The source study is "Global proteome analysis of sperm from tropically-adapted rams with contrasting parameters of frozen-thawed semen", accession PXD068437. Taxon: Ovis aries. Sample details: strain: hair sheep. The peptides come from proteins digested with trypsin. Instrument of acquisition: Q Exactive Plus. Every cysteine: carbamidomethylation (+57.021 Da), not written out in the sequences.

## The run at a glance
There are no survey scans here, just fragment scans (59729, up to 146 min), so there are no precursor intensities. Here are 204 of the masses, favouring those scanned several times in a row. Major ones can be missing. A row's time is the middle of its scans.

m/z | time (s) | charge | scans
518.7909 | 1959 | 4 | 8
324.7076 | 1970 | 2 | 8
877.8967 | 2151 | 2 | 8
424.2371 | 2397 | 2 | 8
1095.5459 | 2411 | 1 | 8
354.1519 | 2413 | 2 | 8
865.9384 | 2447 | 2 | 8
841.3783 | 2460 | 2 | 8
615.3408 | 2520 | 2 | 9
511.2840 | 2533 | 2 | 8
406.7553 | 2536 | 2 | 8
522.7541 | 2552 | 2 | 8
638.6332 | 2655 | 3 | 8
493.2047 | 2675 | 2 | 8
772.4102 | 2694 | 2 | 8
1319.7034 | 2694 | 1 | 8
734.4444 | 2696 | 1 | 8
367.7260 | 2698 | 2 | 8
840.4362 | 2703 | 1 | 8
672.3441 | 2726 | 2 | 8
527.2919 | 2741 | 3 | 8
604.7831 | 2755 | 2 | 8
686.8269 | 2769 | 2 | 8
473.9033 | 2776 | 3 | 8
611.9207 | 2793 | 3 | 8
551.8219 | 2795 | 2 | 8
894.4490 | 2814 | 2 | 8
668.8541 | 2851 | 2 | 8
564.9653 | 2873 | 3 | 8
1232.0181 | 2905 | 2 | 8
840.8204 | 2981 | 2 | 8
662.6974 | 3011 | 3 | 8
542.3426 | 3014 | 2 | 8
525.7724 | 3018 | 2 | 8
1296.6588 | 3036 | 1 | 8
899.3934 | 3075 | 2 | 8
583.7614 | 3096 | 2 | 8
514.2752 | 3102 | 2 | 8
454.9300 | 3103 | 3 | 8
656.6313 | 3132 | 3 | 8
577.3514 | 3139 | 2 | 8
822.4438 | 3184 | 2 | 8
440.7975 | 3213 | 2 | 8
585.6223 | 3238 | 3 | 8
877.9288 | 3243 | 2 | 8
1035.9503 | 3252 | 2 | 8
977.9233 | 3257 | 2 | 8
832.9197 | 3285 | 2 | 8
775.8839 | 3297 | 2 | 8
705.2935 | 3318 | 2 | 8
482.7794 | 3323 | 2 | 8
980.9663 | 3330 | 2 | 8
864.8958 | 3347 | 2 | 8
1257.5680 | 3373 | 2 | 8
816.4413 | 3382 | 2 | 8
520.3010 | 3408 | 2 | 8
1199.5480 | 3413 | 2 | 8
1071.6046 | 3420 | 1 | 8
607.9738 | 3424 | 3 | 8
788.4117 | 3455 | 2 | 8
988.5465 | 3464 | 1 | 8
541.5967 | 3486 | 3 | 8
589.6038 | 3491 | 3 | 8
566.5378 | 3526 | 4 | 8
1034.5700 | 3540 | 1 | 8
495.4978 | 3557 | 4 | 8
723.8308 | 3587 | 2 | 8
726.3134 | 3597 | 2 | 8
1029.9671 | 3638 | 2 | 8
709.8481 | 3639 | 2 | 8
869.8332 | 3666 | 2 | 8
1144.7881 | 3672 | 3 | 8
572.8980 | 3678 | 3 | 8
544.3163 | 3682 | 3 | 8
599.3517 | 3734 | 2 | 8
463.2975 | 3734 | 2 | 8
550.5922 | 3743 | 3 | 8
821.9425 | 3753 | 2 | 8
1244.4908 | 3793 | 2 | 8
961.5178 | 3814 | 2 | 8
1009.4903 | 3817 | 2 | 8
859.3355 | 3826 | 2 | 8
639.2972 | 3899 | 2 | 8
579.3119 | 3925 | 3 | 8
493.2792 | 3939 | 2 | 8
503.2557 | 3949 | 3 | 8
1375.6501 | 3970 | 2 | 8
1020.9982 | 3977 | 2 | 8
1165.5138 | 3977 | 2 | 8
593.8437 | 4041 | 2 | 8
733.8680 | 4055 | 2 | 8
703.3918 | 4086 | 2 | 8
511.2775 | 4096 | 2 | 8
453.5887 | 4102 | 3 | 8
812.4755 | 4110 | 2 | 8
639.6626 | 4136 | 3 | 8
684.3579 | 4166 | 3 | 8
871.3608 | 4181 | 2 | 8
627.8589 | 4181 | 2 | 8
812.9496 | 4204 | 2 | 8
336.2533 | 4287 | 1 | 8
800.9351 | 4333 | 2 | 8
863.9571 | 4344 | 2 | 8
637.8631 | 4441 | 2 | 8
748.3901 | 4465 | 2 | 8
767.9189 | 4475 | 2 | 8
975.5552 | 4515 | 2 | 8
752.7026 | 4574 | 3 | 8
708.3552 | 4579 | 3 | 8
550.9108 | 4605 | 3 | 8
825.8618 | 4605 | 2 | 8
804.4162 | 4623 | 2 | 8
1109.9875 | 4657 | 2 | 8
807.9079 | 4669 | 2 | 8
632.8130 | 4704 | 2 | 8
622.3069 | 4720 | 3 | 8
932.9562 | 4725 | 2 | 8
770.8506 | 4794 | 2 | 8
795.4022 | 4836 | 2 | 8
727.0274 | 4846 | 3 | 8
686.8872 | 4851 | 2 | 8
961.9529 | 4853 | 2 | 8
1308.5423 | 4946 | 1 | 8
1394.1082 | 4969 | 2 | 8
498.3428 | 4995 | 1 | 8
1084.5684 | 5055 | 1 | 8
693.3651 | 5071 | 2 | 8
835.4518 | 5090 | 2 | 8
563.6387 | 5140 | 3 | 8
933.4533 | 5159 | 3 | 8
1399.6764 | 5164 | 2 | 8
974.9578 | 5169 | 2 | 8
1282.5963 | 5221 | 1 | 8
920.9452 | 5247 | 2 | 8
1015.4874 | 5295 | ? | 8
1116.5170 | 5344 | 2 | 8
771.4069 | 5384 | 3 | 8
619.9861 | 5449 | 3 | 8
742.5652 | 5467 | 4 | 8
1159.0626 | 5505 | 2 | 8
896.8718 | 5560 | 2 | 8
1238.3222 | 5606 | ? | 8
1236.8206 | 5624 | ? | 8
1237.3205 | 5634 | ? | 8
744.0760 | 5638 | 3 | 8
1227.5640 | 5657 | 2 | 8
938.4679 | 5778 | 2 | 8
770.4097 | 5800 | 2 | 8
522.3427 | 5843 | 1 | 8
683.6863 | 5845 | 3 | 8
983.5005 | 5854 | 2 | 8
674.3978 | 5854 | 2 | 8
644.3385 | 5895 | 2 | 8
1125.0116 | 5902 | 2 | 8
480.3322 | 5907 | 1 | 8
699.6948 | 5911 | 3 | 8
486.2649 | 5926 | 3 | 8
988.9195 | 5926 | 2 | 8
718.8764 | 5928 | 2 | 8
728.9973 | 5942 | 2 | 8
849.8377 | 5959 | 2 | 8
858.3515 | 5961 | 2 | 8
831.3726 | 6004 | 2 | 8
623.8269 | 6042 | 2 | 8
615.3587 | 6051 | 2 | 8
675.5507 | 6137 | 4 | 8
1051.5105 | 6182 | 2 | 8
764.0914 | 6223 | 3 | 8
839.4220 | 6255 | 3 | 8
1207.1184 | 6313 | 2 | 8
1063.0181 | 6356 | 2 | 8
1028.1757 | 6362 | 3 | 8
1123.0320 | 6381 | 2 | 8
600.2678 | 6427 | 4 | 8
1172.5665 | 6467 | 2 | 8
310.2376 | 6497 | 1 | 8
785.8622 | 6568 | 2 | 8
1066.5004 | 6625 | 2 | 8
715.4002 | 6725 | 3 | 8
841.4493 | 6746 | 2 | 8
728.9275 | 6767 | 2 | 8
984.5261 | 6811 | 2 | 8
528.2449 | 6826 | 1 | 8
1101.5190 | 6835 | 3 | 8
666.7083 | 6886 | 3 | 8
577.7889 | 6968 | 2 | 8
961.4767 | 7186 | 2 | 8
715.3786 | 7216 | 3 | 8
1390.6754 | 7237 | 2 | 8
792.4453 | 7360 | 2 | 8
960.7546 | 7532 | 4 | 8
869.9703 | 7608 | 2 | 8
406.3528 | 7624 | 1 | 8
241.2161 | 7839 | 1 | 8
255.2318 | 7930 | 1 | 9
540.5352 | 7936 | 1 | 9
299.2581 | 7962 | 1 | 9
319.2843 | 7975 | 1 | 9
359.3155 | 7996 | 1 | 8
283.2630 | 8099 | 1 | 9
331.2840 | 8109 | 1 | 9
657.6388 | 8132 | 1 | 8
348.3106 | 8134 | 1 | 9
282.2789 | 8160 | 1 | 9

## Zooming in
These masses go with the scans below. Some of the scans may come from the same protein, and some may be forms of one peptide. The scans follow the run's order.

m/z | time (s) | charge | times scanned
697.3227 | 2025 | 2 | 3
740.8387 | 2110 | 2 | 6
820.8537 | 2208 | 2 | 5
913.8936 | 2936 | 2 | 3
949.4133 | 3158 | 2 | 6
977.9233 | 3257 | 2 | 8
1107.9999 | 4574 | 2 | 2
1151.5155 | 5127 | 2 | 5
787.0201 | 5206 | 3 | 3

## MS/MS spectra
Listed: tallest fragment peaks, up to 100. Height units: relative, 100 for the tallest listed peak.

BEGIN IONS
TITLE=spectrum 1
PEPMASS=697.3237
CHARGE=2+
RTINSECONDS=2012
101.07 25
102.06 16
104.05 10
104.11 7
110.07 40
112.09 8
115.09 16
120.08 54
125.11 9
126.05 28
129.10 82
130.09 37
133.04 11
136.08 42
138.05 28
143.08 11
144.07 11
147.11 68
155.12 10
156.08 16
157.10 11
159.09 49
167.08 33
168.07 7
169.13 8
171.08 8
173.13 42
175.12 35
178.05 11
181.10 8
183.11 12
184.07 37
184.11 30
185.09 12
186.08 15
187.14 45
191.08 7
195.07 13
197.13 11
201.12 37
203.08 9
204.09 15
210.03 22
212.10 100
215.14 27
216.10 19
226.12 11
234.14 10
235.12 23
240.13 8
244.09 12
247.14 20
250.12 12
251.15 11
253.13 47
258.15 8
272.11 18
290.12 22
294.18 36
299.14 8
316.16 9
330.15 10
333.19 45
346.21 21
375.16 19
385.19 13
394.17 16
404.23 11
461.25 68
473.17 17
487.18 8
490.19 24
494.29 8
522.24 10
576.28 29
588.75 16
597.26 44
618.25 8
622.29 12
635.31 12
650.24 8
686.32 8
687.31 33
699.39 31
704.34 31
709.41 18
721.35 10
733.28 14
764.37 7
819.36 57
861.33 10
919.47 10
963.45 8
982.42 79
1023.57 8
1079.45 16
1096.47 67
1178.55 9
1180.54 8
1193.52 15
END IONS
Assigned peaks: {"y1": 147.11, "y2": 333.19, "y3": 404.23, "y4": 461.25, "y5": 576.28, "y6": 704.34, "y7": 819.36, "y8": 982.42, "y9": 1096.47, "y10": 1193.52, "y10^2+": 597.26, "b2": 201.12, "y1-H2O": 129.10, "y1-NH3": 130.09, "y2-NH3": 316.16, "y6-H2O": 686.32, "y6-NH3": 687.31, "y9-NH3": 1079.45, "y10-NH3^2+": 588.75, "b2-H2O": 183.11, "a2": 173.13, "int. DGA": 244.09, "int. SPN": 299.14, "int. PNY": 375.16, "int. PNYD": 490.19, "int. PNYDQ": 618.25, "int. PNYDQD": 733.28, "Q immonium": 101.07, "Y immonium": 136.08, "W immonium": 159.09}
Proposed sequence: LSPNYDQDGAWK [near certain, 99%]
Source protein: Binder of sperm 1 (rsvp14, B7VBV2)

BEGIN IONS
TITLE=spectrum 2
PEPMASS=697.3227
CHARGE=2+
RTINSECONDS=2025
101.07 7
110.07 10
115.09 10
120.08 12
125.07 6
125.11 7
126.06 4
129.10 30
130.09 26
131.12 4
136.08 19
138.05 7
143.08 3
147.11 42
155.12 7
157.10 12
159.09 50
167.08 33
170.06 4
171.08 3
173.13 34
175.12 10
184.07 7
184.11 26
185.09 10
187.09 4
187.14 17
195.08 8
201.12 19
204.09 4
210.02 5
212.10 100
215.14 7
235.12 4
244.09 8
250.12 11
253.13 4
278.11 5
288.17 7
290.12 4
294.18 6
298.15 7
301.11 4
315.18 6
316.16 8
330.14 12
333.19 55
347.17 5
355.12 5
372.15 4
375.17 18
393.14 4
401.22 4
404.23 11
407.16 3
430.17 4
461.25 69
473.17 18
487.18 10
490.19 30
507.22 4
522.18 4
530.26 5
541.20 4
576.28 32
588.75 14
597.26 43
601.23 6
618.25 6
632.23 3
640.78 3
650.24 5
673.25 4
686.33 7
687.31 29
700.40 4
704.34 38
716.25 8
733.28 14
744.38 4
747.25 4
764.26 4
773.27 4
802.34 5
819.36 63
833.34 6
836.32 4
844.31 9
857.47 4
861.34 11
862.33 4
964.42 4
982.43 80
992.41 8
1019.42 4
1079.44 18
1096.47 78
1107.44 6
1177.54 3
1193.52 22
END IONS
Same precursor as scan 1 and at about the same time. Recurring here: that scan's y4, y5, y6, y7, y8, y9, y10 and y10^2+.
Assigned peaks: {"y1": 147.11, "y2": 333.19, "y3": 404.23, "y4": 461.25, "y5": 576.28, "y6": 704.34, "y7": 819.36, "y8": 982.43, "y9": 1096.47, "y10": 1193.52, "y10^2+": 597.26, "y11^2+": 640.78, "b2": 201.12, "y1-H2O": 129.10, "y1-NH3": 130.09, "y2-H2O": 315.18, "y2-NH3": 316.16, "y6-H2O": 686.33, "y6-NH3": 687.31, "y7-NH3": 802.34, "y8-H2O": 964.42, "y9-NH3": 1079.44, "y10-NH3^2+": 588.75, "a2": 173.13, "int. SP-CO": 157.10, "int. SP-H2O": 167.08, "int. PN-CO": 184.11, "int. SP": 185.09, "int. PN": 212.10, "int. DQ": 244.09, "int. NY-CO": 250.12, "int. NY": 278.11, "int. QDG": 301.11, "int. QDGA": 372.15, "int. PNY": 375.17, "int. NYD": 393.14, "int. YDQ": 407.16, "int. DGAW": 430.17, "int. PNYD": 490.19, "int. YDQD": 522.18, "int. PNYDQ": 618.25, "int. PNYDQD": 733.28, "Q immonium": 101.07, "Y immonium": 136.08, "W immonium": 159.09}
Proposed sequence: LSPNYDQDGAWK [near certain, 99%]
Source protein: Binder of sperm 1 (rsvp14, B7VBV2)

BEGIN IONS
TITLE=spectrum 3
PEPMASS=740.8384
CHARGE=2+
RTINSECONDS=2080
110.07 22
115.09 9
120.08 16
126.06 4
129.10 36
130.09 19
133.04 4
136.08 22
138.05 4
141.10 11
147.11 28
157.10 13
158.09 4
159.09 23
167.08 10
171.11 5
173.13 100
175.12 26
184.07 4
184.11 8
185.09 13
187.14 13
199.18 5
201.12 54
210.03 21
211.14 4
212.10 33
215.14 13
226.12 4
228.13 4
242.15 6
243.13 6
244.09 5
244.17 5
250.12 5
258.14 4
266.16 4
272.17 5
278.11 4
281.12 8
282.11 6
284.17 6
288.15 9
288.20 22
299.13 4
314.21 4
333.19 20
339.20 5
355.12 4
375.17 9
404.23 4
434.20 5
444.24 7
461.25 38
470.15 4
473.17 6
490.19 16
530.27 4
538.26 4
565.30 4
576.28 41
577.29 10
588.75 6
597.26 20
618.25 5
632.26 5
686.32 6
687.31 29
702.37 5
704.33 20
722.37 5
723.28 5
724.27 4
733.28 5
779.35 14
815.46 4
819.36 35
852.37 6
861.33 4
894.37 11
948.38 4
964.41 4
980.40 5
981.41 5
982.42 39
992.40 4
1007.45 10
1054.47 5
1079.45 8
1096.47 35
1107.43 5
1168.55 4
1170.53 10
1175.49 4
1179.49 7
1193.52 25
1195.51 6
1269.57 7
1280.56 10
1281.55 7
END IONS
Compared with scan 1, the neutral mass is about 87.03 Da heavier. Recurring here: scan 1's y4, y5, y6, y7, y8, y9, y10 and y10^2+. Shifted by that mass: that scan's b2 to 288.15 (b3 here).
Assigned peaks: {"y1": 147.11, "y2": 333.19, "y3": 404.23, "y4": 461.25, "y5": 576.28, "y6": 704.33, "y7": 819.36, "y8": 982.42, "y9": 1096.47, "y10": 1193.52, "y10^2+": 597.26, "y11": 1280.56, "b2": 201.12, "b3": 288.15, "y1-H2O": 129.10, "y1-NH3": 130.09, "y6-H2O": 686.32, "y6-NH3": 687.31, "y8-H2O": 964.41, "y9-NH3": 1079.45, "y10-NH3^2+": 588.75, "y11-NH3^2+": 632.26, "a2": 173.13, "int. SP-CO": 157.10, "int. SP-H2O": 167.08, "int. PN-CO": 184.11, "int. SP": 185.09, "int. PN": 212.10, "int. DQ": 244.09, "int. NY-CO": 250.12, "int. NY": 278.11, "int. SPN-H2O": 281.12, "int. SPN": 299.13, "int. PNY": 375.17, "int. PNYD": 490.19, "int. PNYDQ": 618.25, "int. PNYDQD": 733.28, "Y immonium": 136.08, "W immonium": 159.09}
Proposed sequence: SLSPNYDQDGAWK [near certain, 99%]
Source protein: Binder of sperm 1 (rsvp14, B7VBV2)

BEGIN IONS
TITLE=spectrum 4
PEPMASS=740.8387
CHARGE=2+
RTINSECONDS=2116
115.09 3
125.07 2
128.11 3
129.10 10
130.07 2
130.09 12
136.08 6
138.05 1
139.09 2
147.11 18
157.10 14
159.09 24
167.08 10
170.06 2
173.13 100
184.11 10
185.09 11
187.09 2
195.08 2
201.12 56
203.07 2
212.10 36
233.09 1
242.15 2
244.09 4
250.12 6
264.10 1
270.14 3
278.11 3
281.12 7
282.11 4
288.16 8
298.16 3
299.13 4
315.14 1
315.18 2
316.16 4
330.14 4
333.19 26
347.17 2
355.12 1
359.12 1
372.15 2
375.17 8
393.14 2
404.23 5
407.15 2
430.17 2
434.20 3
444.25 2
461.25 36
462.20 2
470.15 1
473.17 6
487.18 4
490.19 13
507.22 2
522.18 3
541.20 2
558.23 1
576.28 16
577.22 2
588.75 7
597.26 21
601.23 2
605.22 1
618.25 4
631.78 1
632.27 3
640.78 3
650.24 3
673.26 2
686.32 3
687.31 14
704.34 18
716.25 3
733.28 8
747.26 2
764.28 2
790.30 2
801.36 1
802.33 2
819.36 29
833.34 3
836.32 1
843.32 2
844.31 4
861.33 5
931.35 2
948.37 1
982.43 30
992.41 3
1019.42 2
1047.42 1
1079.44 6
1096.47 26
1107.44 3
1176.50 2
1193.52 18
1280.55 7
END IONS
The same precursor as scan 3. The peaks in common include that scan's y5, y6, y7, y8, y9, y10, y10^2+ and y11.
Assigned peaks: {"y1": 147.11, "y2": 333.19, "y3": 404.23, "y4": 461.25, "y5": 576.28, "y6": 704.34, "y7": 819.36, "y8": 982.43, "y9": 1096.47, "y10": 1193.52, "y10^2+": 597.26, "y11": 1280.55, "y11^2+": 640.78, "b2": 201.12, "b3": 288.16, "y1-H2O": 129.10, "y1-NH3": 130.09, "y2-H2O": 315.18, "y2-NH3": 316.16, "y6-H2O": 686.32, "y6-NH3": 687.31, "y7-H2O": 801.36, "y7-NH3": 802.33, "y9-NH3": 1079.44, "y10-NH3": 1176.50, "y10-NH3^2+": 588.75, "y11-H2O^2+": 631.78, "y11-NH3^2+": 632.27, "b3-H2O": 270.14, "a2": 173.13, "int. SP-CO": 157.10, "int. SP-H2O": 167.08, "int. PN-CO": 184.11, "int. SP": 185.09, "int. PN": 212.10, "int. DQ": 244.09, "int. NY-CO": 250.12, "int. NY": 278.11, "int. SPN-H2O": 281.12, "int. SPN": 299.13, "int. GAW": 315.14, "int. DQD": 359.12, "int. QDGA": 372.15, "int. PNY": 375.17, "int. NYD": 393.14, "int. YDQ": 407.15, "int. DGAW": 430.17, "int. SPNY": 462.20, "int. PNYD": 490.19, "int. YDQD": 522.18, "int. PNYDQ": 618.25, "int. PNYDQD": 733.28, "Y immonium": 136.08, "W immonium": 159.09}
Proposed sequence: SLSPNYDQDGAWK [near certain, 99%]
Source protein: Binder of sperm 1 (rsvp14, B7VBV2)

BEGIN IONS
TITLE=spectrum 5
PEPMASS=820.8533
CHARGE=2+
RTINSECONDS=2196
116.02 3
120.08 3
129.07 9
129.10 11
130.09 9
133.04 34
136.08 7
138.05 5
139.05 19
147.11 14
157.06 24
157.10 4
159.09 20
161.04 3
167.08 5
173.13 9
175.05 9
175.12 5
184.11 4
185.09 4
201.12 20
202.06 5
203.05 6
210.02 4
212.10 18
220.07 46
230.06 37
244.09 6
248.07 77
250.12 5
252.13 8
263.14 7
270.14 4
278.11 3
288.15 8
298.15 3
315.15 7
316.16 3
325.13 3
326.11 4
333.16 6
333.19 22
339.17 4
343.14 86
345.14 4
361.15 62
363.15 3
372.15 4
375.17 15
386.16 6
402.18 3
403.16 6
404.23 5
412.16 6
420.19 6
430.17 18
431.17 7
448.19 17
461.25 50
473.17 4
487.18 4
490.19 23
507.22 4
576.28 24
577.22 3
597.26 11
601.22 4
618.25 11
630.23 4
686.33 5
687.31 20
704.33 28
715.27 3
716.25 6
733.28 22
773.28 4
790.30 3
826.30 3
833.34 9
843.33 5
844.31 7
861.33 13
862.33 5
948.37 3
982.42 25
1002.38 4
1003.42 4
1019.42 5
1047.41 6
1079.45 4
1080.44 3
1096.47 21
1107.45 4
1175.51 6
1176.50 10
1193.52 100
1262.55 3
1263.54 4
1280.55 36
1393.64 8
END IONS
Relative to scan 4, the neutral mass is about 160.03 Da heavier. Recurring here: that scan's y4, y5, y6, y8, y9, y10, y10^2+ and y11. Shifted by that mass: scan 4's b2 to 361.15 (b3 here), b3 to 448.19 (b4 here).
Assigned peaks: {"y1": 147.11, "y2": 333.19, "y3": 404.23, "y4": 461.25, "y5": 576.28, "y6": 704.33, "y8": 982.42, "y9": 1096.47, "y10": 1193.52, "y10^2+": 597.26, "y11": 1280.55, "y12": 1393.64, "b2": 248.07, "b3": 361.15, "b4": 448.19, "y1-H2O": 129.10, "y1-NH3": 130.09, "y2-NH3": 316.16, "y6-H2O": 686.33, "y6-NH3": 687.31, "y10-H2O": 1175.51, "y10-NH3": 1176.50, "y11-H2O": 1262.55, "b2-H2O": 230.06, "b3-H2O": 343.14, "b4-H2O": 430.17, "b9-H2O": 1047.41, "a1": 133.04, "a2": 220.07, "a3": 333.16, "a4": 420.19, "int. GA": 129.07, "int. SP-CO": 157.10, "int. SP-H2O": 167.08, "int. SL-CO": 173.13, "int. PN-CO": 184.11, "int. SP": 185.09, "int. SL": 201.12, "int. PN": 212.10, "int. DQ": 244.09, "int. NY-CO": 250.12, "int. SLS-H2O": 270.14, "int. NY": 278.11, "int. SLS": 288.15, "int. GAW": 315.15, "int. QDGA": 372.15, "int. PNY": 375.17, "int. PNYD": 490.19, "int. PNYDQ": 618.25, "int. PNYDQD": 733.28, "Y immonium": 136.08, "W immonium": 159.09}
Proposed sequence: CSLSPNYDQDGAWK [near certain, 99%]
Source protein: Binder of sperm 1 (rsvp14, B7VBV2)

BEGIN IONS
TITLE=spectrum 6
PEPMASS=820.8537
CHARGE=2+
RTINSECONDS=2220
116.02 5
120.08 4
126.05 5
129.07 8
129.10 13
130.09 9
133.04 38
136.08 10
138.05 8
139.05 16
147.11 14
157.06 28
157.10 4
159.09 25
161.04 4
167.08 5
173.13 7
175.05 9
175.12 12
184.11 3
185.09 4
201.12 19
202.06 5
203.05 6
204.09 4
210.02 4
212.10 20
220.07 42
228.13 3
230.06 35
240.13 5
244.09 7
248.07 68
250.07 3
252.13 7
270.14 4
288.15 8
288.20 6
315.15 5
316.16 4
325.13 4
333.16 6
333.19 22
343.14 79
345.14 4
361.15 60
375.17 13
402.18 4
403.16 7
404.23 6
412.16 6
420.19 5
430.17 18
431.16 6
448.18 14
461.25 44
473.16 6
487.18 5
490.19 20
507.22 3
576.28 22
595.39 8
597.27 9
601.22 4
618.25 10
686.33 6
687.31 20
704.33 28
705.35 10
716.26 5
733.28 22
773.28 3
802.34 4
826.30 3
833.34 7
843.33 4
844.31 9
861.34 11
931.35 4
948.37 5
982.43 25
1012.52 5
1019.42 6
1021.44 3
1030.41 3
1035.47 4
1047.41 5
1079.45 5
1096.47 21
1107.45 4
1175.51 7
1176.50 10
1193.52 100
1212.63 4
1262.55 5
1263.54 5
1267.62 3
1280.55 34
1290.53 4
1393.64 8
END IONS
The same precursor as scan 5 and at about the same time. Shared peaks include that scan's y5, y6, y8, y9, y10, y10^2+, y11 and y12.
Assigned peaks: {"y1": 147.11, "y2": 333.19, "y3": 404.23, "y4": 461.25, "y5": 576.28, "y6": 704.33, "y8": 982.43, "y9": 1096.47, "y10": 1193.52, "y10^2+": 597.27, "y11": 1280.55, "y12": 1393.64, "b2": 248.07, "b3": 361.15, "b4": 448.18, "y1-H2O": 129.10, "y1-NH3": 130.09, "y2-NH3": 316.16, "y6-H2O": 686.33, "y6-NH3": 687.31, "y7-NH3": 802.34, "y9-NH3": 1079.45, "y10-H2O": 1175.51, "y10-NH3": 1176.50, "y11-H2O": 1262.55, "b2-H2O": 230.06, "b3-H2O": 343.14, "b4-H2O": 430.17, "b9-H2O": 1047.41, "a1": 133.04, "a2": 220.07, "a3": 333.16, "a4": 420.19, "int. GA": 129.07, "int. SP-CO": 157.10, "int. SP-H2O": 167.08, "int. SL-CO": 173.13, "int. PN-CO": 184.11, "int. SP": 185.09, "int. SL": 201.12, "int. PN": 212.10, "int. DQ": 244.09, "int. GAW": 315.15, "int. PNY": 375.17, "int. PNYD": 490.19, "int. PNYDQ": 618.25, "int. PNYDQD": 733.28, "Y immonium": 136.08, "W immonium": 159.09}
Proposed sequence: CSLSPNYDQDGAWK [near certain, 99%]
Source protein: Binder of sperm 1 (rsvp14, B7VBV2)

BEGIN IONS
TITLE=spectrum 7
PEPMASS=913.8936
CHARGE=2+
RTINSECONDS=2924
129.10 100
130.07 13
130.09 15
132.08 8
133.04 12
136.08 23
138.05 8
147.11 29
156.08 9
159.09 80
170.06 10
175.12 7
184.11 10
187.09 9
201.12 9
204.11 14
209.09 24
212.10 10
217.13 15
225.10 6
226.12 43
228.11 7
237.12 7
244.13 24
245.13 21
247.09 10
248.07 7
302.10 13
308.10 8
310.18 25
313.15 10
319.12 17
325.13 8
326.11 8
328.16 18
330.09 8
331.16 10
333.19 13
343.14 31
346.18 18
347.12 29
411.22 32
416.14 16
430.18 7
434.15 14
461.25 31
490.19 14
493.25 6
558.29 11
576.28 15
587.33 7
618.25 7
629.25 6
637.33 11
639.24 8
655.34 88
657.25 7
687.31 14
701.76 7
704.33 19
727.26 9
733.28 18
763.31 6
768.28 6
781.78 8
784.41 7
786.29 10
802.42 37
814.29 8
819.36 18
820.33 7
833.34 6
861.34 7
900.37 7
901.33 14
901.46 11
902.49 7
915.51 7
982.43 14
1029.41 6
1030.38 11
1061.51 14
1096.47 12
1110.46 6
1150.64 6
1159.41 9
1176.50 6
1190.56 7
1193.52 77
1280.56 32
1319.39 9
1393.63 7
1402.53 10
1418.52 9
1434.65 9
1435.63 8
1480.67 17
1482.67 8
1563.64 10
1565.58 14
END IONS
Against scan 6, the neutral mass is about 186.08 Da heavier. Recurring here: that scan's y4, y5, y6, y8, y9, y10, y11 and y12. Shifted by that mass: scan 6's b2 to 434.15 (b3 here).
Assigned peaks: {"y1": 147.11, "y2": 333.19, "y4": 461.25, "y5": 576.28, "y6": 704.33, "y7": 819.36, "y8": 982.43, "y9": 1096.47, "y10": 1193.52, "y11": 1280.56, "y12": 1393.63, "y13": 1480.67, "b2": 347.12, "b3": 434.15, "y1-H2O": 129.10, "y1-NH3": 130.09, "y6-NH3": 687.31, "y10-NH3": 1176.50, "b3-H2O": 416.14, "a2": 319.12, "int. DGAW": 430.18, "int. PNYD": 490.19, "int. PNYDQ": 618.25, "int. PNYDQD": 733.28, "C(cam) immonium": 133.04, "Y immonium": 136.08, "W immonium": 159.09}
Proposed sequence: WCSLSPNYDQDGAWK [near certain, 99%]
Source protein: Binder of sperm 1 (rsvp14, B7VBV2)

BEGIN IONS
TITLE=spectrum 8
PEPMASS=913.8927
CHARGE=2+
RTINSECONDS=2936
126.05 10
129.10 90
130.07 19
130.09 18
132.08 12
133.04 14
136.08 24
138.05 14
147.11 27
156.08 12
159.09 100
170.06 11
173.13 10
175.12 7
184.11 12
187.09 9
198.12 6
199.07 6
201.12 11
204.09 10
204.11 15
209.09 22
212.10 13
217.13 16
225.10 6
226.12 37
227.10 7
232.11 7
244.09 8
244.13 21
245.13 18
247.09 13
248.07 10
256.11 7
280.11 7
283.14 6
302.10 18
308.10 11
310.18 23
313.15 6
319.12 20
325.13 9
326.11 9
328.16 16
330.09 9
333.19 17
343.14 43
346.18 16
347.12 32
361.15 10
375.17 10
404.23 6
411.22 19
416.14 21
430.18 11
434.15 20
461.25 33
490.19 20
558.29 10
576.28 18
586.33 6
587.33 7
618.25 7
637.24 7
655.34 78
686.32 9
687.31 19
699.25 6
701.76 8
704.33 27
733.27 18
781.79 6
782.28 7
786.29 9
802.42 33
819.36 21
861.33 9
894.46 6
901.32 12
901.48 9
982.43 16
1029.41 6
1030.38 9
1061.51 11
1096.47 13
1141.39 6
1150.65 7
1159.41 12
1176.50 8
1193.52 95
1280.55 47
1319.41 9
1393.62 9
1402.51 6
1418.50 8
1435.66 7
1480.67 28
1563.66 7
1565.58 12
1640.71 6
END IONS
The same precursor as scan 7 and at about the same time. Shared peaks include scan 7's y6, y7, y8, y9, y10, y11, y12 and y13.
Assigned peaks: {"y1": 147.11, "y2": 333.19, "y3": 404.23, "y4": 461.25, "y5": 576.28, "y6": 704.33, "y7": 819.36, "y8": 982.43, "y9": 1096.47, "y10": 1193.52, "y11": 1280.55, "y12": 1393.62, "y13": 1480.67, "y14": 1640.71, "b2": 347.12, "b3": 434.15, "y1-H2O": 129.10, "y1-NH3": 130.09, "y6-H2O": 686.32, "y6-NH3": 687.31, "y10-NH3": 1176.50, "b3-H2O": 416.14, "a2": 319.12, "int. DGA": 244.09, "int. CSL-H2O": 343.14, "int. CSL": 361.15, "int. PNY": 375.17, "int. PNYD": 490.19, "int. PNYDQ": 618.25, "int. PNYDQD": 733.27, "C(cam) immonium": 133.04, "Y immonium": 136.08, "W immonium": 159.09}
Proposed sequence: WCSLSPNYDQDGAWK [near certain, 99%]
Source protein: Binder of sperm 1 (rsvp14, B7VBV2)

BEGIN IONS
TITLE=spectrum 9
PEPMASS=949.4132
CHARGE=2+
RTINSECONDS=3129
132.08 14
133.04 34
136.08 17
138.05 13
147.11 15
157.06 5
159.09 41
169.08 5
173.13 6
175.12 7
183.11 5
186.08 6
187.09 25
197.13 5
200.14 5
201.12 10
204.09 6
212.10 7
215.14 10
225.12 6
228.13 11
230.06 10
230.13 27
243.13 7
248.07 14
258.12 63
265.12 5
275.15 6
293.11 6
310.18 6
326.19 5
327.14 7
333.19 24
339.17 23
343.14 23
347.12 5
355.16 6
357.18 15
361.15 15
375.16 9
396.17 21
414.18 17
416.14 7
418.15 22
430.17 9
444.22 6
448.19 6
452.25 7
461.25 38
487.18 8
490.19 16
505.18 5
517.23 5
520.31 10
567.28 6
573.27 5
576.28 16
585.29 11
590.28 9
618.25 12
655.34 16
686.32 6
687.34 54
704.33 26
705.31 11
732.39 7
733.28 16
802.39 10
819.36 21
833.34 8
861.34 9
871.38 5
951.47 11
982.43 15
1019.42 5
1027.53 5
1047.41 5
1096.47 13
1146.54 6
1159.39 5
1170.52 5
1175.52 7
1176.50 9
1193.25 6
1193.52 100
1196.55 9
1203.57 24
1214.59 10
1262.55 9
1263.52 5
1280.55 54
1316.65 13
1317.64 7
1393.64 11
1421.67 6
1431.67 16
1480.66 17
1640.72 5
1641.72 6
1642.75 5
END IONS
Relative to scan 7, the neutral mass is about 71.04 Da heavier. Shared peaks include that scan's y6, y7, y8, y9, y10, y11, y12 and y13. Shifted by that mass: that scan's b2 to 418.15 (b3 here), b3 to 505.18 (b4 here).
Assigned peaks: {"y1": 147.11, "y2": 333.19, "y4": 461.25, "y5": 576.28, "y6": 704.33, "y7": 819.36, "y8": 982.43, "y9": 1096.47, "y10": 1193.52, "y11": 1280.55, "y12": 1393.64, "y13": 1480.66, "y14": 1640.72, "b2": 258.12, "b3": 418.15, "b4": 505.18, "b6": 705.31, "y4-NH3": 444.22, "y6-H2O": 686.32, "y10-H2O": 1175.52, "y10-NH3": 1176.50, "y11-H2O": 1262.55, "y11-NH3": 1263.52, "b4-H2O": 487.18, "a2": 230.13, "int. SL-CO": 173.13, "int. SL-H2O": 183.11, "int. SL": 201.12, "int. PN": 212.10, "int. CS-H2O": 230.06, "int. CS": 248.07, "int. WC": 347.12, "int. CSL": 361.15, "int. PNY": 375.16, "int. DQDG": 416.14, "int. DGAW": 430.17, "int. CSLS": 448.19, "int. PNYD": 490.19, "int. PNYDQ": 618.25, "int. PNYDQD": 733.28, "C(cam) immonium": 133.04, "Y immonium": 136.08, "W immonium": 159.09, "y14 M+1": 1641.72}
Proposed sequence: AWCSLSPNYDQDGAWK [near certain, 99%]
Source protein: Binder of sperm 1 (rsvp14, B7VBV2)

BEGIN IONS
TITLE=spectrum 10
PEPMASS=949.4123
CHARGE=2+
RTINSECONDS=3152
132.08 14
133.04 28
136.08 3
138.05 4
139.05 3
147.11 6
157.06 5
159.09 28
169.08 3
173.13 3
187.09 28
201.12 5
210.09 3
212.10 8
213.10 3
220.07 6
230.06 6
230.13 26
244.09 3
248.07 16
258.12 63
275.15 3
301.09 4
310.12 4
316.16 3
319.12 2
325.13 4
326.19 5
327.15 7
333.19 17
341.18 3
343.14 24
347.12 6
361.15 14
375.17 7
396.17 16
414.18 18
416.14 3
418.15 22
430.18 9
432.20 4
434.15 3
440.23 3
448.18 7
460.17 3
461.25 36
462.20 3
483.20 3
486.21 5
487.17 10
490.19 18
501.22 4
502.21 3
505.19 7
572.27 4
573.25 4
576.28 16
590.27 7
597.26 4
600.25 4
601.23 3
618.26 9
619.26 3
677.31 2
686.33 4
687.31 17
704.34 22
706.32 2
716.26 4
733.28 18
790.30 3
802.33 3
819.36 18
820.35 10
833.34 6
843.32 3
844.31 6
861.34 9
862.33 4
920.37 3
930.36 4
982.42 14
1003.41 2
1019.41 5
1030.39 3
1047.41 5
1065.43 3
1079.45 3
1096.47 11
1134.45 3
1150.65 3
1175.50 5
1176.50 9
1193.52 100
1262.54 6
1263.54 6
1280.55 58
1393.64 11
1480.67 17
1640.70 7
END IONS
Same precursor as scan 9 and at about the same time. The peaks in common include scan 9's y7, y8, y9, y10, y11, y12, y13 and y14.
Assigned peaks: {"y1": 147.11, "y2": 333.19, "y4": 461.25, "y5": 576.28, "y6": 704.34, "y7": 819.36, "y8": 982.42, "y9": 1096.47, "y10": 1193.52, "y10^2+": 597.26, "y11": 1280.55, "y12": 1393.64, "y13": 1480.67, "y14": 1640.70, "b2": 258.12, "b3": 418.15, "b4": 505.19, "b9": 1079.45, "y2-NH3": 316.16, "y6-H2O": 686.33, "y6-NH3": 687.31, "y7-NH3": 802.33, "y10-H2O": 1175.50, "y10-NH3": 1176.50, "y11-H2O": 1262.54, "y11-NH3": 1263.54, "b4-H2O": 487.17, "a2": 230.13, "int. SL-CO": 173.13, "int. SL": 201.12, "int. PN": 212.10, "int. CS-CO": 220.07, "int. CS-H2O": 230.06, "int. DQ": 244.09, "int. CS": 248.07, "int. CSL-H2O": 343.14, "int. WC": 347.12, "int. CSL": 361.15, "int. PNY": 375.17, "int. DQDG": 416.14, "int. DGAW": 430.18, "int. WCS": 434.15, "int. CSLS": 448.18, "int. SPNY": 462.20, "int. PNYD": 490.19, "int. PNYDQD": 733.28, "C(cam) immonium": 133.04, "Y immonium": 136.08, "W immonium": 159.09}
Proposed sequence: AWCSLSPNYDQDGAWK [near certain, 99%]
Source protein: Binder of sperm 1 (rsvp14, B7VBV2)

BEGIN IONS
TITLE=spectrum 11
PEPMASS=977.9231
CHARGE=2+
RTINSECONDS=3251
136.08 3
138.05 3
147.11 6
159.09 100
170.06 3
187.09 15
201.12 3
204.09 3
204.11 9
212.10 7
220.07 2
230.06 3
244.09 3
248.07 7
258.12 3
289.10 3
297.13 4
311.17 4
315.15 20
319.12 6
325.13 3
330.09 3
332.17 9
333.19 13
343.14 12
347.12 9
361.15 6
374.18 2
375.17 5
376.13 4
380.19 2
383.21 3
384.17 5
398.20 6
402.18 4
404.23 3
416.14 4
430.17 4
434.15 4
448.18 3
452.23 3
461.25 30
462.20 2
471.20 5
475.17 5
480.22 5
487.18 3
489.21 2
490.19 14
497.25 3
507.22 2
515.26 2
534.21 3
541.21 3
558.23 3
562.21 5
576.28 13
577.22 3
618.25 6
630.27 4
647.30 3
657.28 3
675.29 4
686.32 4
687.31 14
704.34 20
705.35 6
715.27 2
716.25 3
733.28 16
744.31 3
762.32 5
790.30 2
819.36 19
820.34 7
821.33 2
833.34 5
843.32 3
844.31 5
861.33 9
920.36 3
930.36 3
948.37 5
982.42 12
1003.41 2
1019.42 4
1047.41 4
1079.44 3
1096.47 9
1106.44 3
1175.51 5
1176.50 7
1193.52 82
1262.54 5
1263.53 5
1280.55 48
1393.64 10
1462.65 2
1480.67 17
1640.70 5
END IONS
Relative to scan 9, the neutral mass is about 57.02 Da heavier. The peaks in common include that scan's y7, y8, y9, y10, y11, y12, y13 and y14. Moved by the same mass: scan 9's b2 to 315.15 (b3 here), b3 to 475.17 (b4 here), b4 to 562.21 (b5 here), b6 to 762.32 (b7 here).
Assigned peaks: {"y1": 147.11, "y2": 333.19, "y3": 404.23, "y4": 461.25, "y5": 576.28, "y6": 704.34, "y7": 819.36, "y8": 982.42, "y9": 1096.47, "y10": 1193.52, "y11": 1280.55, "y12": 1393.64, "y13": 1480.67, "y14": 1640.70, "b3": 315.15, "b4": 475.17, "b5": 562.21, "b6": 675.29, "b7": 762.32, "y6-H2O": 686.32, "y6-NH3": 687.31, "y9-NH3": 1079.44, "y10-H2O": 1175.51, "y10-NH3": 1176.50, "y11-H2O": 1262.54, "y11-NH3": 1263.53, "y13-H2O": 1462.65, "b3-H2O": 297.13, "b6-H2O": 657.28, "b7-H2O": 744.31, "a5": 534.21, "a6": 647.30, "int. SL": 201.12, "int. PN": 212.10, "int. CS-CO": 220.07, "int. CS-H2O": 230.06, "int. DQ": 244.09, "int. CS": 248.07, "int. AW": 258.12, "int. WC-CO": 319.12, "int. CSL-H2O": 343.14, "int. WC": 347.12, "int. CSL": 361.15, "int. PNY": 375.17, "int. DQDG": 416.14, "int. DGAW": 430.17, "int. WCS": 434.15, "int. CSLS": 448.18, "int. SPNY": 462.20, "int. PNYD": 490.19, "int. PNYDQ": 618.25, "int. PNYDQD": 733.28, "Y immonium": 136.08, "W immonium": 159.09}
Proposed sequence: GAWCSLSPNYDQDGAWK [near certain, 99%]
Source protein: Binder of sperm 1 (rsvp14, B7VBV2)

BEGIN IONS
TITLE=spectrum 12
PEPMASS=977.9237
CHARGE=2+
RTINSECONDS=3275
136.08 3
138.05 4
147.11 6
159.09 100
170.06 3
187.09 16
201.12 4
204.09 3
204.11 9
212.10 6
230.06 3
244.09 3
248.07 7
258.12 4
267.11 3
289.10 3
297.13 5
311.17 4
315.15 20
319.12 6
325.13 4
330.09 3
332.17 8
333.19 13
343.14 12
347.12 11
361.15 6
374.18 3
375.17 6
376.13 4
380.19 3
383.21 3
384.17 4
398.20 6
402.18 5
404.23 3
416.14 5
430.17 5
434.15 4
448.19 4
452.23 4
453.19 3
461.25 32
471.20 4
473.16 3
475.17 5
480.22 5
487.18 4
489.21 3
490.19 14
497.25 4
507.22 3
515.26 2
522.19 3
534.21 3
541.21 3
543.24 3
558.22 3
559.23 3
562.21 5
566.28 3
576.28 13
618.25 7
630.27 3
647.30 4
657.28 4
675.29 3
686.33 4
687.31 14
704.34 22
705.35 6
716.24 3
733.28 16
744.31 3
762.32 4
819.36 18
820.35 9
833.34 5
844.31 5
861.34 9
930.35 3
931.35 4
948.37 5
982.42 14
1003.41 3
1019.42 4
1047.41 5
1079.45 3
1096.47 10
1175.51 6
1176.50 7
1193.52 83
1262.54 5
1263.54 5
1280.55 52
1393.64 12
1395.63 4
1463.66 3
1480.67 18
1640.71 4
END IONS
The same precursor as scan 11 and at about the same time. The peaks in common include that scan's y7, y8, y9, y10, y11, y12, y13 and y14.
Assigned peaks: {"y1": 147.11, "y2": 333.19, "y3": 404.23, "y4": 461.25, "y5": 576.28, "y6": 704.34, "y7": 819.36, "y8": 982.42, "y9": 1096.47, "y10": 1193.52, "y11": 1280.55, "y12": 1393.64, "y13": 1480.67, "y14": 1640.71, "b3": 315.15, "b4": 475.17, "b5": 562.21, "b6": 675.29, "b7": 762.32, "y6-H2O": 686.33, "y6-NH3": 687.31, "y9-NH3": 1079.45, "y10-H2O": 1175.51, "y10-NH3": 1176.50, "y11-H2O": 1262.54, "y11-NH3": 1263.54, "b3-H2O": 297.13, "b6-H2O": 657.28, "b7-H2O": 744.31, "a6": 647.30, "int. SL": 201.12, "int. PN": 212.10, "int. CS-H2O": 230.06, "int. DQ": 244.09, "int. CS": 248.07, "int. AW": 258.12, "int. WC-CO": 319.12, "int. CSL-H2O": 343.14, "int. WC": 347.12, "int. CSL": 361.15, "int. PNY": 375.17, "int. WCS-H2O": 416.14, "int. DGAW": 430.17, "int. WCS": 434.15, "int. CSLS": 448.19, "int. PNYD": 490.19, "int. PNYDQ": 618.25, "int. PNYDQD": 733.28, "Y immonium": 136.08, "W immonium": 159.09}
Proposed sequence: GAWCSLSPNYDQDGAWK [near certain, 99%]
Source protein: Binder of sperm 1 (rsvp14, B7VBV2)

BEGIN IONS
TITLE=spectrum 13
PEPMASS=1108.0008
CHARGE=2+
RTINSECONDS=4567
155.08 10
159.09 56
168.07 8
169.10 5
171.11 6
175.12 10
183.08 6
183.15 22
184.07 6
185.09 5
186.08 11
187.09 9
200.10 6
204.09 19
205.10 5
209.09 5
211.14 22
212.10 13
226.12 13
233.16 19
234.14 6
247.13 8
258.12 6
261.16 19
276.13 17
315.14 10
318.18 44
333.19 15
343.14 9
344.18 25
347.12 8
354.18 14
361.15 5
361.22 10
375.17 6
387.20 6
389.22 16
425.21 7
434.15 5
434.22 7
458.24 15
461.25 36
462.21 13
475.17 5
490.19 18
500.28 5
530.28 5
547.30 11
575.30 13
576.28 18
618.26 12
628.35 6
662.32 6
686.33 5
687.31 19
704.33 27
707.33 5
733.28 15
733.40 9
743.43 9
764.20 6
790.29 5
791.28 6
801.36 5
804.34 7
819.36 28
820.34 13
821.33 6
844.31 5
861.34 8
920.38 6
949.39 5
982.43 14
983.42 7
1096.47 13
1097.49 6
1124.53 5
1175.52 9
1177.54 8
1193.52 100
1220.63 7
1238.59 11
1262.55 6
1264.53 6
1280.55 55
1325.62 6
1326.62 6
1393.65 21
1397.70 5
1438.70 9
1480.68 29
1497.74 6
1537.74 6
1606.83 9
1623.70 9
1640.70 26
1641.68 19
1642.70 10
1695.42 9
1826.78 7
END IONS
Compared with scan 12, this peptide measures about 260.15 Da heavier. Recurring here: that scan's y6, y7, y8, y9, y10, y11, y13 and y14. Shifted by that mass: that scan's b3 to 575.30 (b5 here).
Assigned peaks: {"y2": 333.19, "y4": 461.25, "y5": 576.28, "y6": 704.33, "y7": 819.36, "y8": 982.43, "y9": 1096.47, "y10": 1193.52, "y11": 1280.55, "y13": 1480.68, "y14": 1640.70, "y15": 1826.78, "b2": 261.16, "b3": 318.18, "b4": 389.22, "b5": 575.30, "y3-NH3": 387.20, "y6-H2O": 686.33, "y6-NH3": 687.31, "y7-H2O": 801.36, "y10-H2O": 1175.52, "y11-H2O": 1262.55, "b7-H2O": 804.34, "a2": 233.16, "a4": 361.22, "a5": 547.30, "int. SP": 185.09, "int. FG": 205.10, "int. PN": 212.10, "int. AW": 258.12, "int. FGA": 276.13, "int. GAW": 315.14, "int. CSL-H2O": 343.14, "int. WC": 347.12, "int. CSL": 361.15, "int. PNY": 375.17, "int. FGAW": 462.21, "int. GAWC": 475.17, "int. PNYD": 490.19, "int. PNYDQ": 618.26, "int. PNYDQD": 733.28, "W immonium": 159.09}
Proposed sequence: IFGAWCSLSPNYDQDGAWK [near certain, 99%]
Source protein: Binder of sperm 1 (rsvp14, B7VBV2)

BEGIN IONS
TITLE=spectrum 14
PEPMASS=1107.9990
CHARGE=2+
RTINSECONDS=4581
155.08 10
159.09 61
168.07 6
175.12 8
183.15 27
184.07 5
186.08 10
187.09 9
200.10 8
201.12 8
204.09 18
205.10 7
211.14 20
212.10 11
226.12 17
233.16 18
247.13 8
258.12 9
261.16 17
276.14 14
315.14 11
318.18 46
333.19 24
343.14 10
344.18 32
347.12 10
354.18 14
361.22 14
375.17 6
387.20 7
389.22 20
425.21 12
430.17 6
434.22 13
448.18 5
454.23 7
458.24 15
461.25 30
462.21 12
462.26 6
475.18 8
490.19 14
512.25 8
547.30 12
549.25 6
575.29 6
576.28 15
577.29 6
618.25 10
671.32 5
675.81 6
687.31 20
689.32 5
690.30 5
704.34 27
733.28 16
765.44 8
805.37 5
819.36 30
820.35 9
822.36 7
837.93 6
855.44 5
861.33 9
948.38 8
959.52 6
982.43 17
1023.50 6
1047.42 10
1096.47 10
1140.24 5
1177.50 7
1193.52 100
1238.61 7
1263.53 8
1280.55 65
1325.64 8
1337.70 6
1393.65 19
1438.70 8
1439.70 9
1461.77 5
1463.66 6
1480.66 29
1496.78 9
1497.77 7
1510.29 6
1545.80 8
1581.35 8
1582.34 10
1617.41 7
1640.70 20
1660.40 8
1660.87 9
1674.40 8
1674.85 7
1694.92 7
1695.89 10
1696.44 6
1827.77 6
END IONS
The same precursor as scan 13 and at about the same time. Recurring here: scan 13's y6, y7, y8, y9, y10, y11, y13 and y14.
Assigned peaks: {"y2": 333.19, "y4": 461.25, "y5": 576.28, "y6": 704.34, "y7": 819.36, "y8": 982.43, "y9": 1096.47, "y10": 1193.52, "y11": 1280.55, "y12": 1393.65, "y13": 1480.66, "y14": 1640.70, "b2": 261.16, "b3": 318.18, "b4": 389.22, "b5": 575.29, "b7": 822.36, "y3-NH3": 387.20, "y6-NH3": 687.31, "y11-NH3": 1263.53, "a2": 233.16, "a4": 361.22, "a5": 547.30, "int. SL": 201.12, "int. FG": 205.10, "int. PN": 212.10, "int. AW": 258.12, "int. FGA": 276.14, "int. GAW": 315.14, "int. WC": 347.12, "int. PNY": 375.17, "int. DGAW": 430.17, "int. CSLS": 448.18, "int. GAWC": 475.18, "int. PNYD": 490.19, "int. PNYDQ": 618.25, "int. PNYDQD": 733.28, "W immonium": 159.09}
Proposed sequence: IFGAWCSLSPNYDQDGAWK [near certain, 99%]
Source protein: Binder of sperm 1 (rsvp14, B7VBV2)

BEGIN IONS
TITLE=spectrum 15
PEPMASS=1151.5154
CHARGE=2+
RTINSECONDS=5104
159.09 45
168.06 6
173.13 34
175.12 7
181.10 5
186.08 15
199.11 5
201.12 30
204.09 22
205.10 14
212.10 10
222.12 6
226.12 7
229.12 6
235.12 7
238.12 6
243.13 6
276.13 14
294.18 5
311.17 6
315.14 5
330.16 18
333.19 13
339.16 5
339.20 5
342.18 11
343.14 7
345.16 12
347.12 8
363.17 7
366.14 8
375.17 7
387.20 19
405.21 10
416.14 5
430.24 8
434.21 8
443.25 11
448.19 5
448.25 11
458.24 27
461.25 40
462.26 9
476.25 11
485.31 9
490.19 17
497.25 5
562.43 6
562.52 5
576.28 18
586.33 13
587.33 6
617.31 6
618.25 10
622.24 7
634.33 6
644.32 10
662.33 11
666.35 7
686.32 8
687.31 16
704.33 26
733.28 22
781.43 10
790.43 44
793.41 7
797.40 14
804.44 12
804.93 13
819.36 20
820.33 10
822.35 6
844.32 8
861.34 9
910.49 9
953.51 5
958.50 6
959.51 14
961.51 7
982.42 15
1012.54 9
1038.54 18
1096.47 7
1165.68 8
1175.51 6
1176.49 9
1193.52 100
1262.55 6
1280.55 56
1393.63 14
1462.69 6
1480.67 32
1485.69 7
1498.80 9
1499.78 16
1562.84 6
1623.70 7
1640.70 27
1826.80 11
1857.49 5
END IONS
Relative to scan 13, this peptide measures about 87.03 Da heavier. The peaks in common include that scan's y7, y8, y9, y10, y11, y13, y14 and y15. Moved by the same mass: scan 13's b3 to 405.21 (b4 here), b4 to 476.25 (b5 here), b5 to 662.33 (b6 here).
Assigned peaks: {"y2": 333.19, "y4": 461.25, "y5": 576.28, "y6": 704.33, "y7": 819.36, "y8": 982.42, "y9": 1096.47, "y10": 1193.52, "y11": 1280.55, "y12": 1393.63, "y13": 1480.67, "y14": 1640.70, "y15": 1826.80, "b2": 201.12, "b4": 405.21, "b5": 476.25, "b6": 662.33, "b7": 822.35, "y6-H2O": 686.32, "y6-NH3": 687.31, "y10-H2O": 1175.51, "y10-NH3": 1176.49, "y11-H2O": 1262.55, "b4-H2O": 387.20, "b5-H2O": 458.24, "b6-H2O": 644.32, "a2": 173.13, "a5": 448.25, "a6": 634.33, "int. FG": 205.10, "int. PN": 212.10, "int. FGA": 276.13, "int. GAW": 315.14, "int. WC": 347.12, "int. PNY": 375.17, "int. DQDG": 416.14, "int. CSLS": 448.19, "int. PNYD": 490.19, "int. PNYDQD": 733.28, "W immonium": 159.09}
Proposed sequence: SIFGAWCSLSPNYDQDGAWK [near certain, 99%]
Source protein: Binder of sperm 1 (rsvp14, B7VBV2)

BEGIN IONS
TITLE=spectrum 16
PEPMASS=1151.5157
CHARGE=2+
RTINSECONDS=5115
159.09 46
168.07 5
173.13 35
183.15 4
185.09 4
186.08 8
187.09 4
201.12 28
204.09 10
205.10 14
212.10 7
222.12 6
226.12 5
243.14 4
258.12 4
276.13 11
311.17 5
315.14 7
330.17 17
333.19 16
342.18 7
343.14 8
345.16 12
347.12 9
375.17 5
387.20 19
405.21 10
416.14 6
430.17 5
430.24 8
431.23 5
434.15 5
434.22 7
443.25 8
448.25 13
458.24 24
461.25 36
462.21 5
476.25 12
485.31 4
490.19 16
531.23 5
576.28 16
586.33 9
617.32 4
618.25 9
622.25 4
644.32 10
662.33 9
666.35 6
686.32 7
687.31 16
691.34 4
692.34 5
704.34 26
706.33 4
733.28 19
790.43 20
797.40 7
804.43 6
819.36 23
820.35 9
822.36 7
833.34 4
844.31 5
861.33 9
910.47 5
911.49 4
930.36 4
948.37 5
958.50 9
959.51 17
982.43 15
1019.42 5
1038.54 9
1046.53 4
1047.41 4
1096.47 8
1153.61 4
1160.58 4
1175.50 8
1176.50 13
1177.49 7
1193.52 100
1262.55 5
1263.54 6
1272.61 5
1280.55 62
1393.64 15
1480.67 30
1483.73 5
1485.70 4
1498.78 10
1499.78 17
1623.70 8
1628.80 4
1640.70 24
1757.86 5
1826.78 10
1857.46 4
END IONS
Same precursor as scan 15 and at about the same time. Shared peaks include scan 15's y8, y9, y10, y11, y12, y13, y14 and y15.
Assigned peaks: {"y2": 333.19, "y4": 461.25, "y5": 576.28, "y6": 704.34, "y7": 819.36, "y8": 982.43, "y9": 1096.47, "y10": 1193.52, "y11": 1280.55, "y12": 1393.64, "y13": 1480.67, "y14": 1640.70, "y15": 1826.78, "b2": 201.12, "b4": 405.21, "b5": 476.25, "b6": 662.33, "b7": 822.36, "y6-H2O": 686.32, "y6-NH3": 687.31, "y10-H2O": 1175.50, "y10-NH3": 1176.50, "y11-H2O": 1262.55, "b4-H2O": 387.20, "b5-H2O": 458.24, "b6-H2O": 644.32, "a2": 173.13, "a5": 448.25, "int. SP": 185.09, "int. FG": 205.10, "int. PN": 212.10, "int. AW": 258.12, "int. FGA": 276.13, "int. GAW": 315.14, "int. WC": 347.12, "int. PNY": 375.17, "int. DQDG": 416.14, "int. DGAW": 430.17, "int. WCS": 434.15, "int. PNYD": 490.19, "int. PNYDQD": 733.28, "W immonium": 159.09, "y11-H2O M+1": 1263.54}
Proposed sequence: SIFGAWCSLSPNYDQDGAWK [near certain, 99%]
Source protein: Binder of sperm 1 (rsvp14, B7VBV2)

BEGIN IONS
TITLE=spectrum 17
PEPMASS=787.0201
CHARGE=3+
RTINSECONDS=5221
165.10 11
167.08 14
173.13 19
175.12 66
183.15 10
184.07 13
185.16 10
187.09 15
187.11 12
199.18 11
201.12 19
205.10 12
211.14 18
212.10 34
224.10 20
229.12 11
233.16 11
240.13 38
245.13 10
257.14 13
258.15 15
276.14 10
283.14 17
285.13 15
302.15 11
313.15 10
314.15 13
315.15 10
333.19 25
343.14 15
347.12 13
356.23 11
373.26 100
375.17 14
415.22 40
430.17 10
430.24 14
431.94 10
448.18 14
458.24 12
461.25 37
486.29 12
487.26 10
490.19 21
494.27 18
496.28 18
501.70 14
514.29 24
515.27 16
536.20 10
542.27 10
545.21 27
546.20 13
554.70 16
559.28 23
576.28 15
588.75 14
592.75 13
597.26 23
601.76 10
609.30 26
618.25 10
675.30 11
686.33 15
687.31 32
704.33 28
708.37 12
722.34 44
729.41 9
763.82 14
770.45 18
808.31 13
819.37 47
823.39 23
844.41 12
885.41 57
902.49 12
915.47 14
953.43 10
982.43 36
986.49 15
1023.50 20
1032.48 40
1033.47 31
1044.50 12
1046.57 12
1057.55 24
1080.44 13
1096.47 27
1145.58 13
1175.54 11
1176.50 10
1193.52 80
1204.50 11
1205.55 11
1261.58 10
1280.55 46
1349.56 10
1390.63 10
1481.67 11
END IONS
Relative to scan 16, this peptide measures about 57.02 Da heavier. The peaks in common include scan 16's y4, y5, y6, y7, y8, y9, y10 and y11. Moved by the same mass: that scan's b2 to 258.15 (b3 here).
Assigned peaks: {"y2": 333.19, "y4": 461.25, "y5": 576.28, "y6": 704.33, "y7": 819.37, "y8": 982.43, "y9": 1096.47, "y10": 1193.52, "y10^2+": 597.26, "y11": 1280.55, "b3": 258.15, "y6-H2O": 686.33, "y6-NH3": 687.31, "y10-NH3": 1176.50, "y10-NH3^2+": 588.75, "b3-H2O": 240.13, "b6-H2O": 515.27, "int. FGA": 276.14, "int. GAW": 315.15, "int. PNY": 375.17, "int. DGAW": 430.17, "int. CSLS": 448.18, "int. PNYD": 490.19, "int. PNYDQ": 618.25}
Proposed sequence: GSIFGAWCSLSPNYDQDGAWK [near certain, 99%]
Source protein: Binder of sperm 1 (rsvp14, B7VBV2)

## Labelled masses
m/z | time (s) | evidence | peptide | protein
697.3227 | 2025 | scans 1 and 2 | LSPNYDQDGAWK | rsvp14
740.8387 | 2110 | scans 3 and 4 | SLSPNYDQDGAWK | rsvp14
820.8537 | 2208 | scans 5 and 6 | CSLSPNYDQDGAWK | rsvp14
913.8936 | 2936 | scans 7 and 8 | WCSLSPNYDQDGAWK | rsvp14
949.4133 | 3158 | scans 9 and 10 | AWCSLSPNYDQDGAWK | rsvp14
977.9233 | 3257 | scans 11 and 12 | GAWCSLSPNYDQDGAWK | rsvp14
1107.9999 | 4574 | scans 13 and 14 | IFGAWCSLSPNYDQDGAWK | rsvp14
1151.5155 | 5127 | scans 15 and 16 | SIFGAWCSLSPNYDQDGAWK | rsvp14
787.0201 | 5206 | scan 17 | GSIFGAWCSLSPNYDQDGAWK | rsvp14

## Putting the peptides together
- Scans 1, 2, 3, 4, 5, 6, 7, 8, 9, 10, 11, 12, 13, 14, 15, 16 and 17: 9 peptides of Binder of sperm 1 (rsvp14, B7VBV2). These scans cover residues 107-127 of its 129 residues.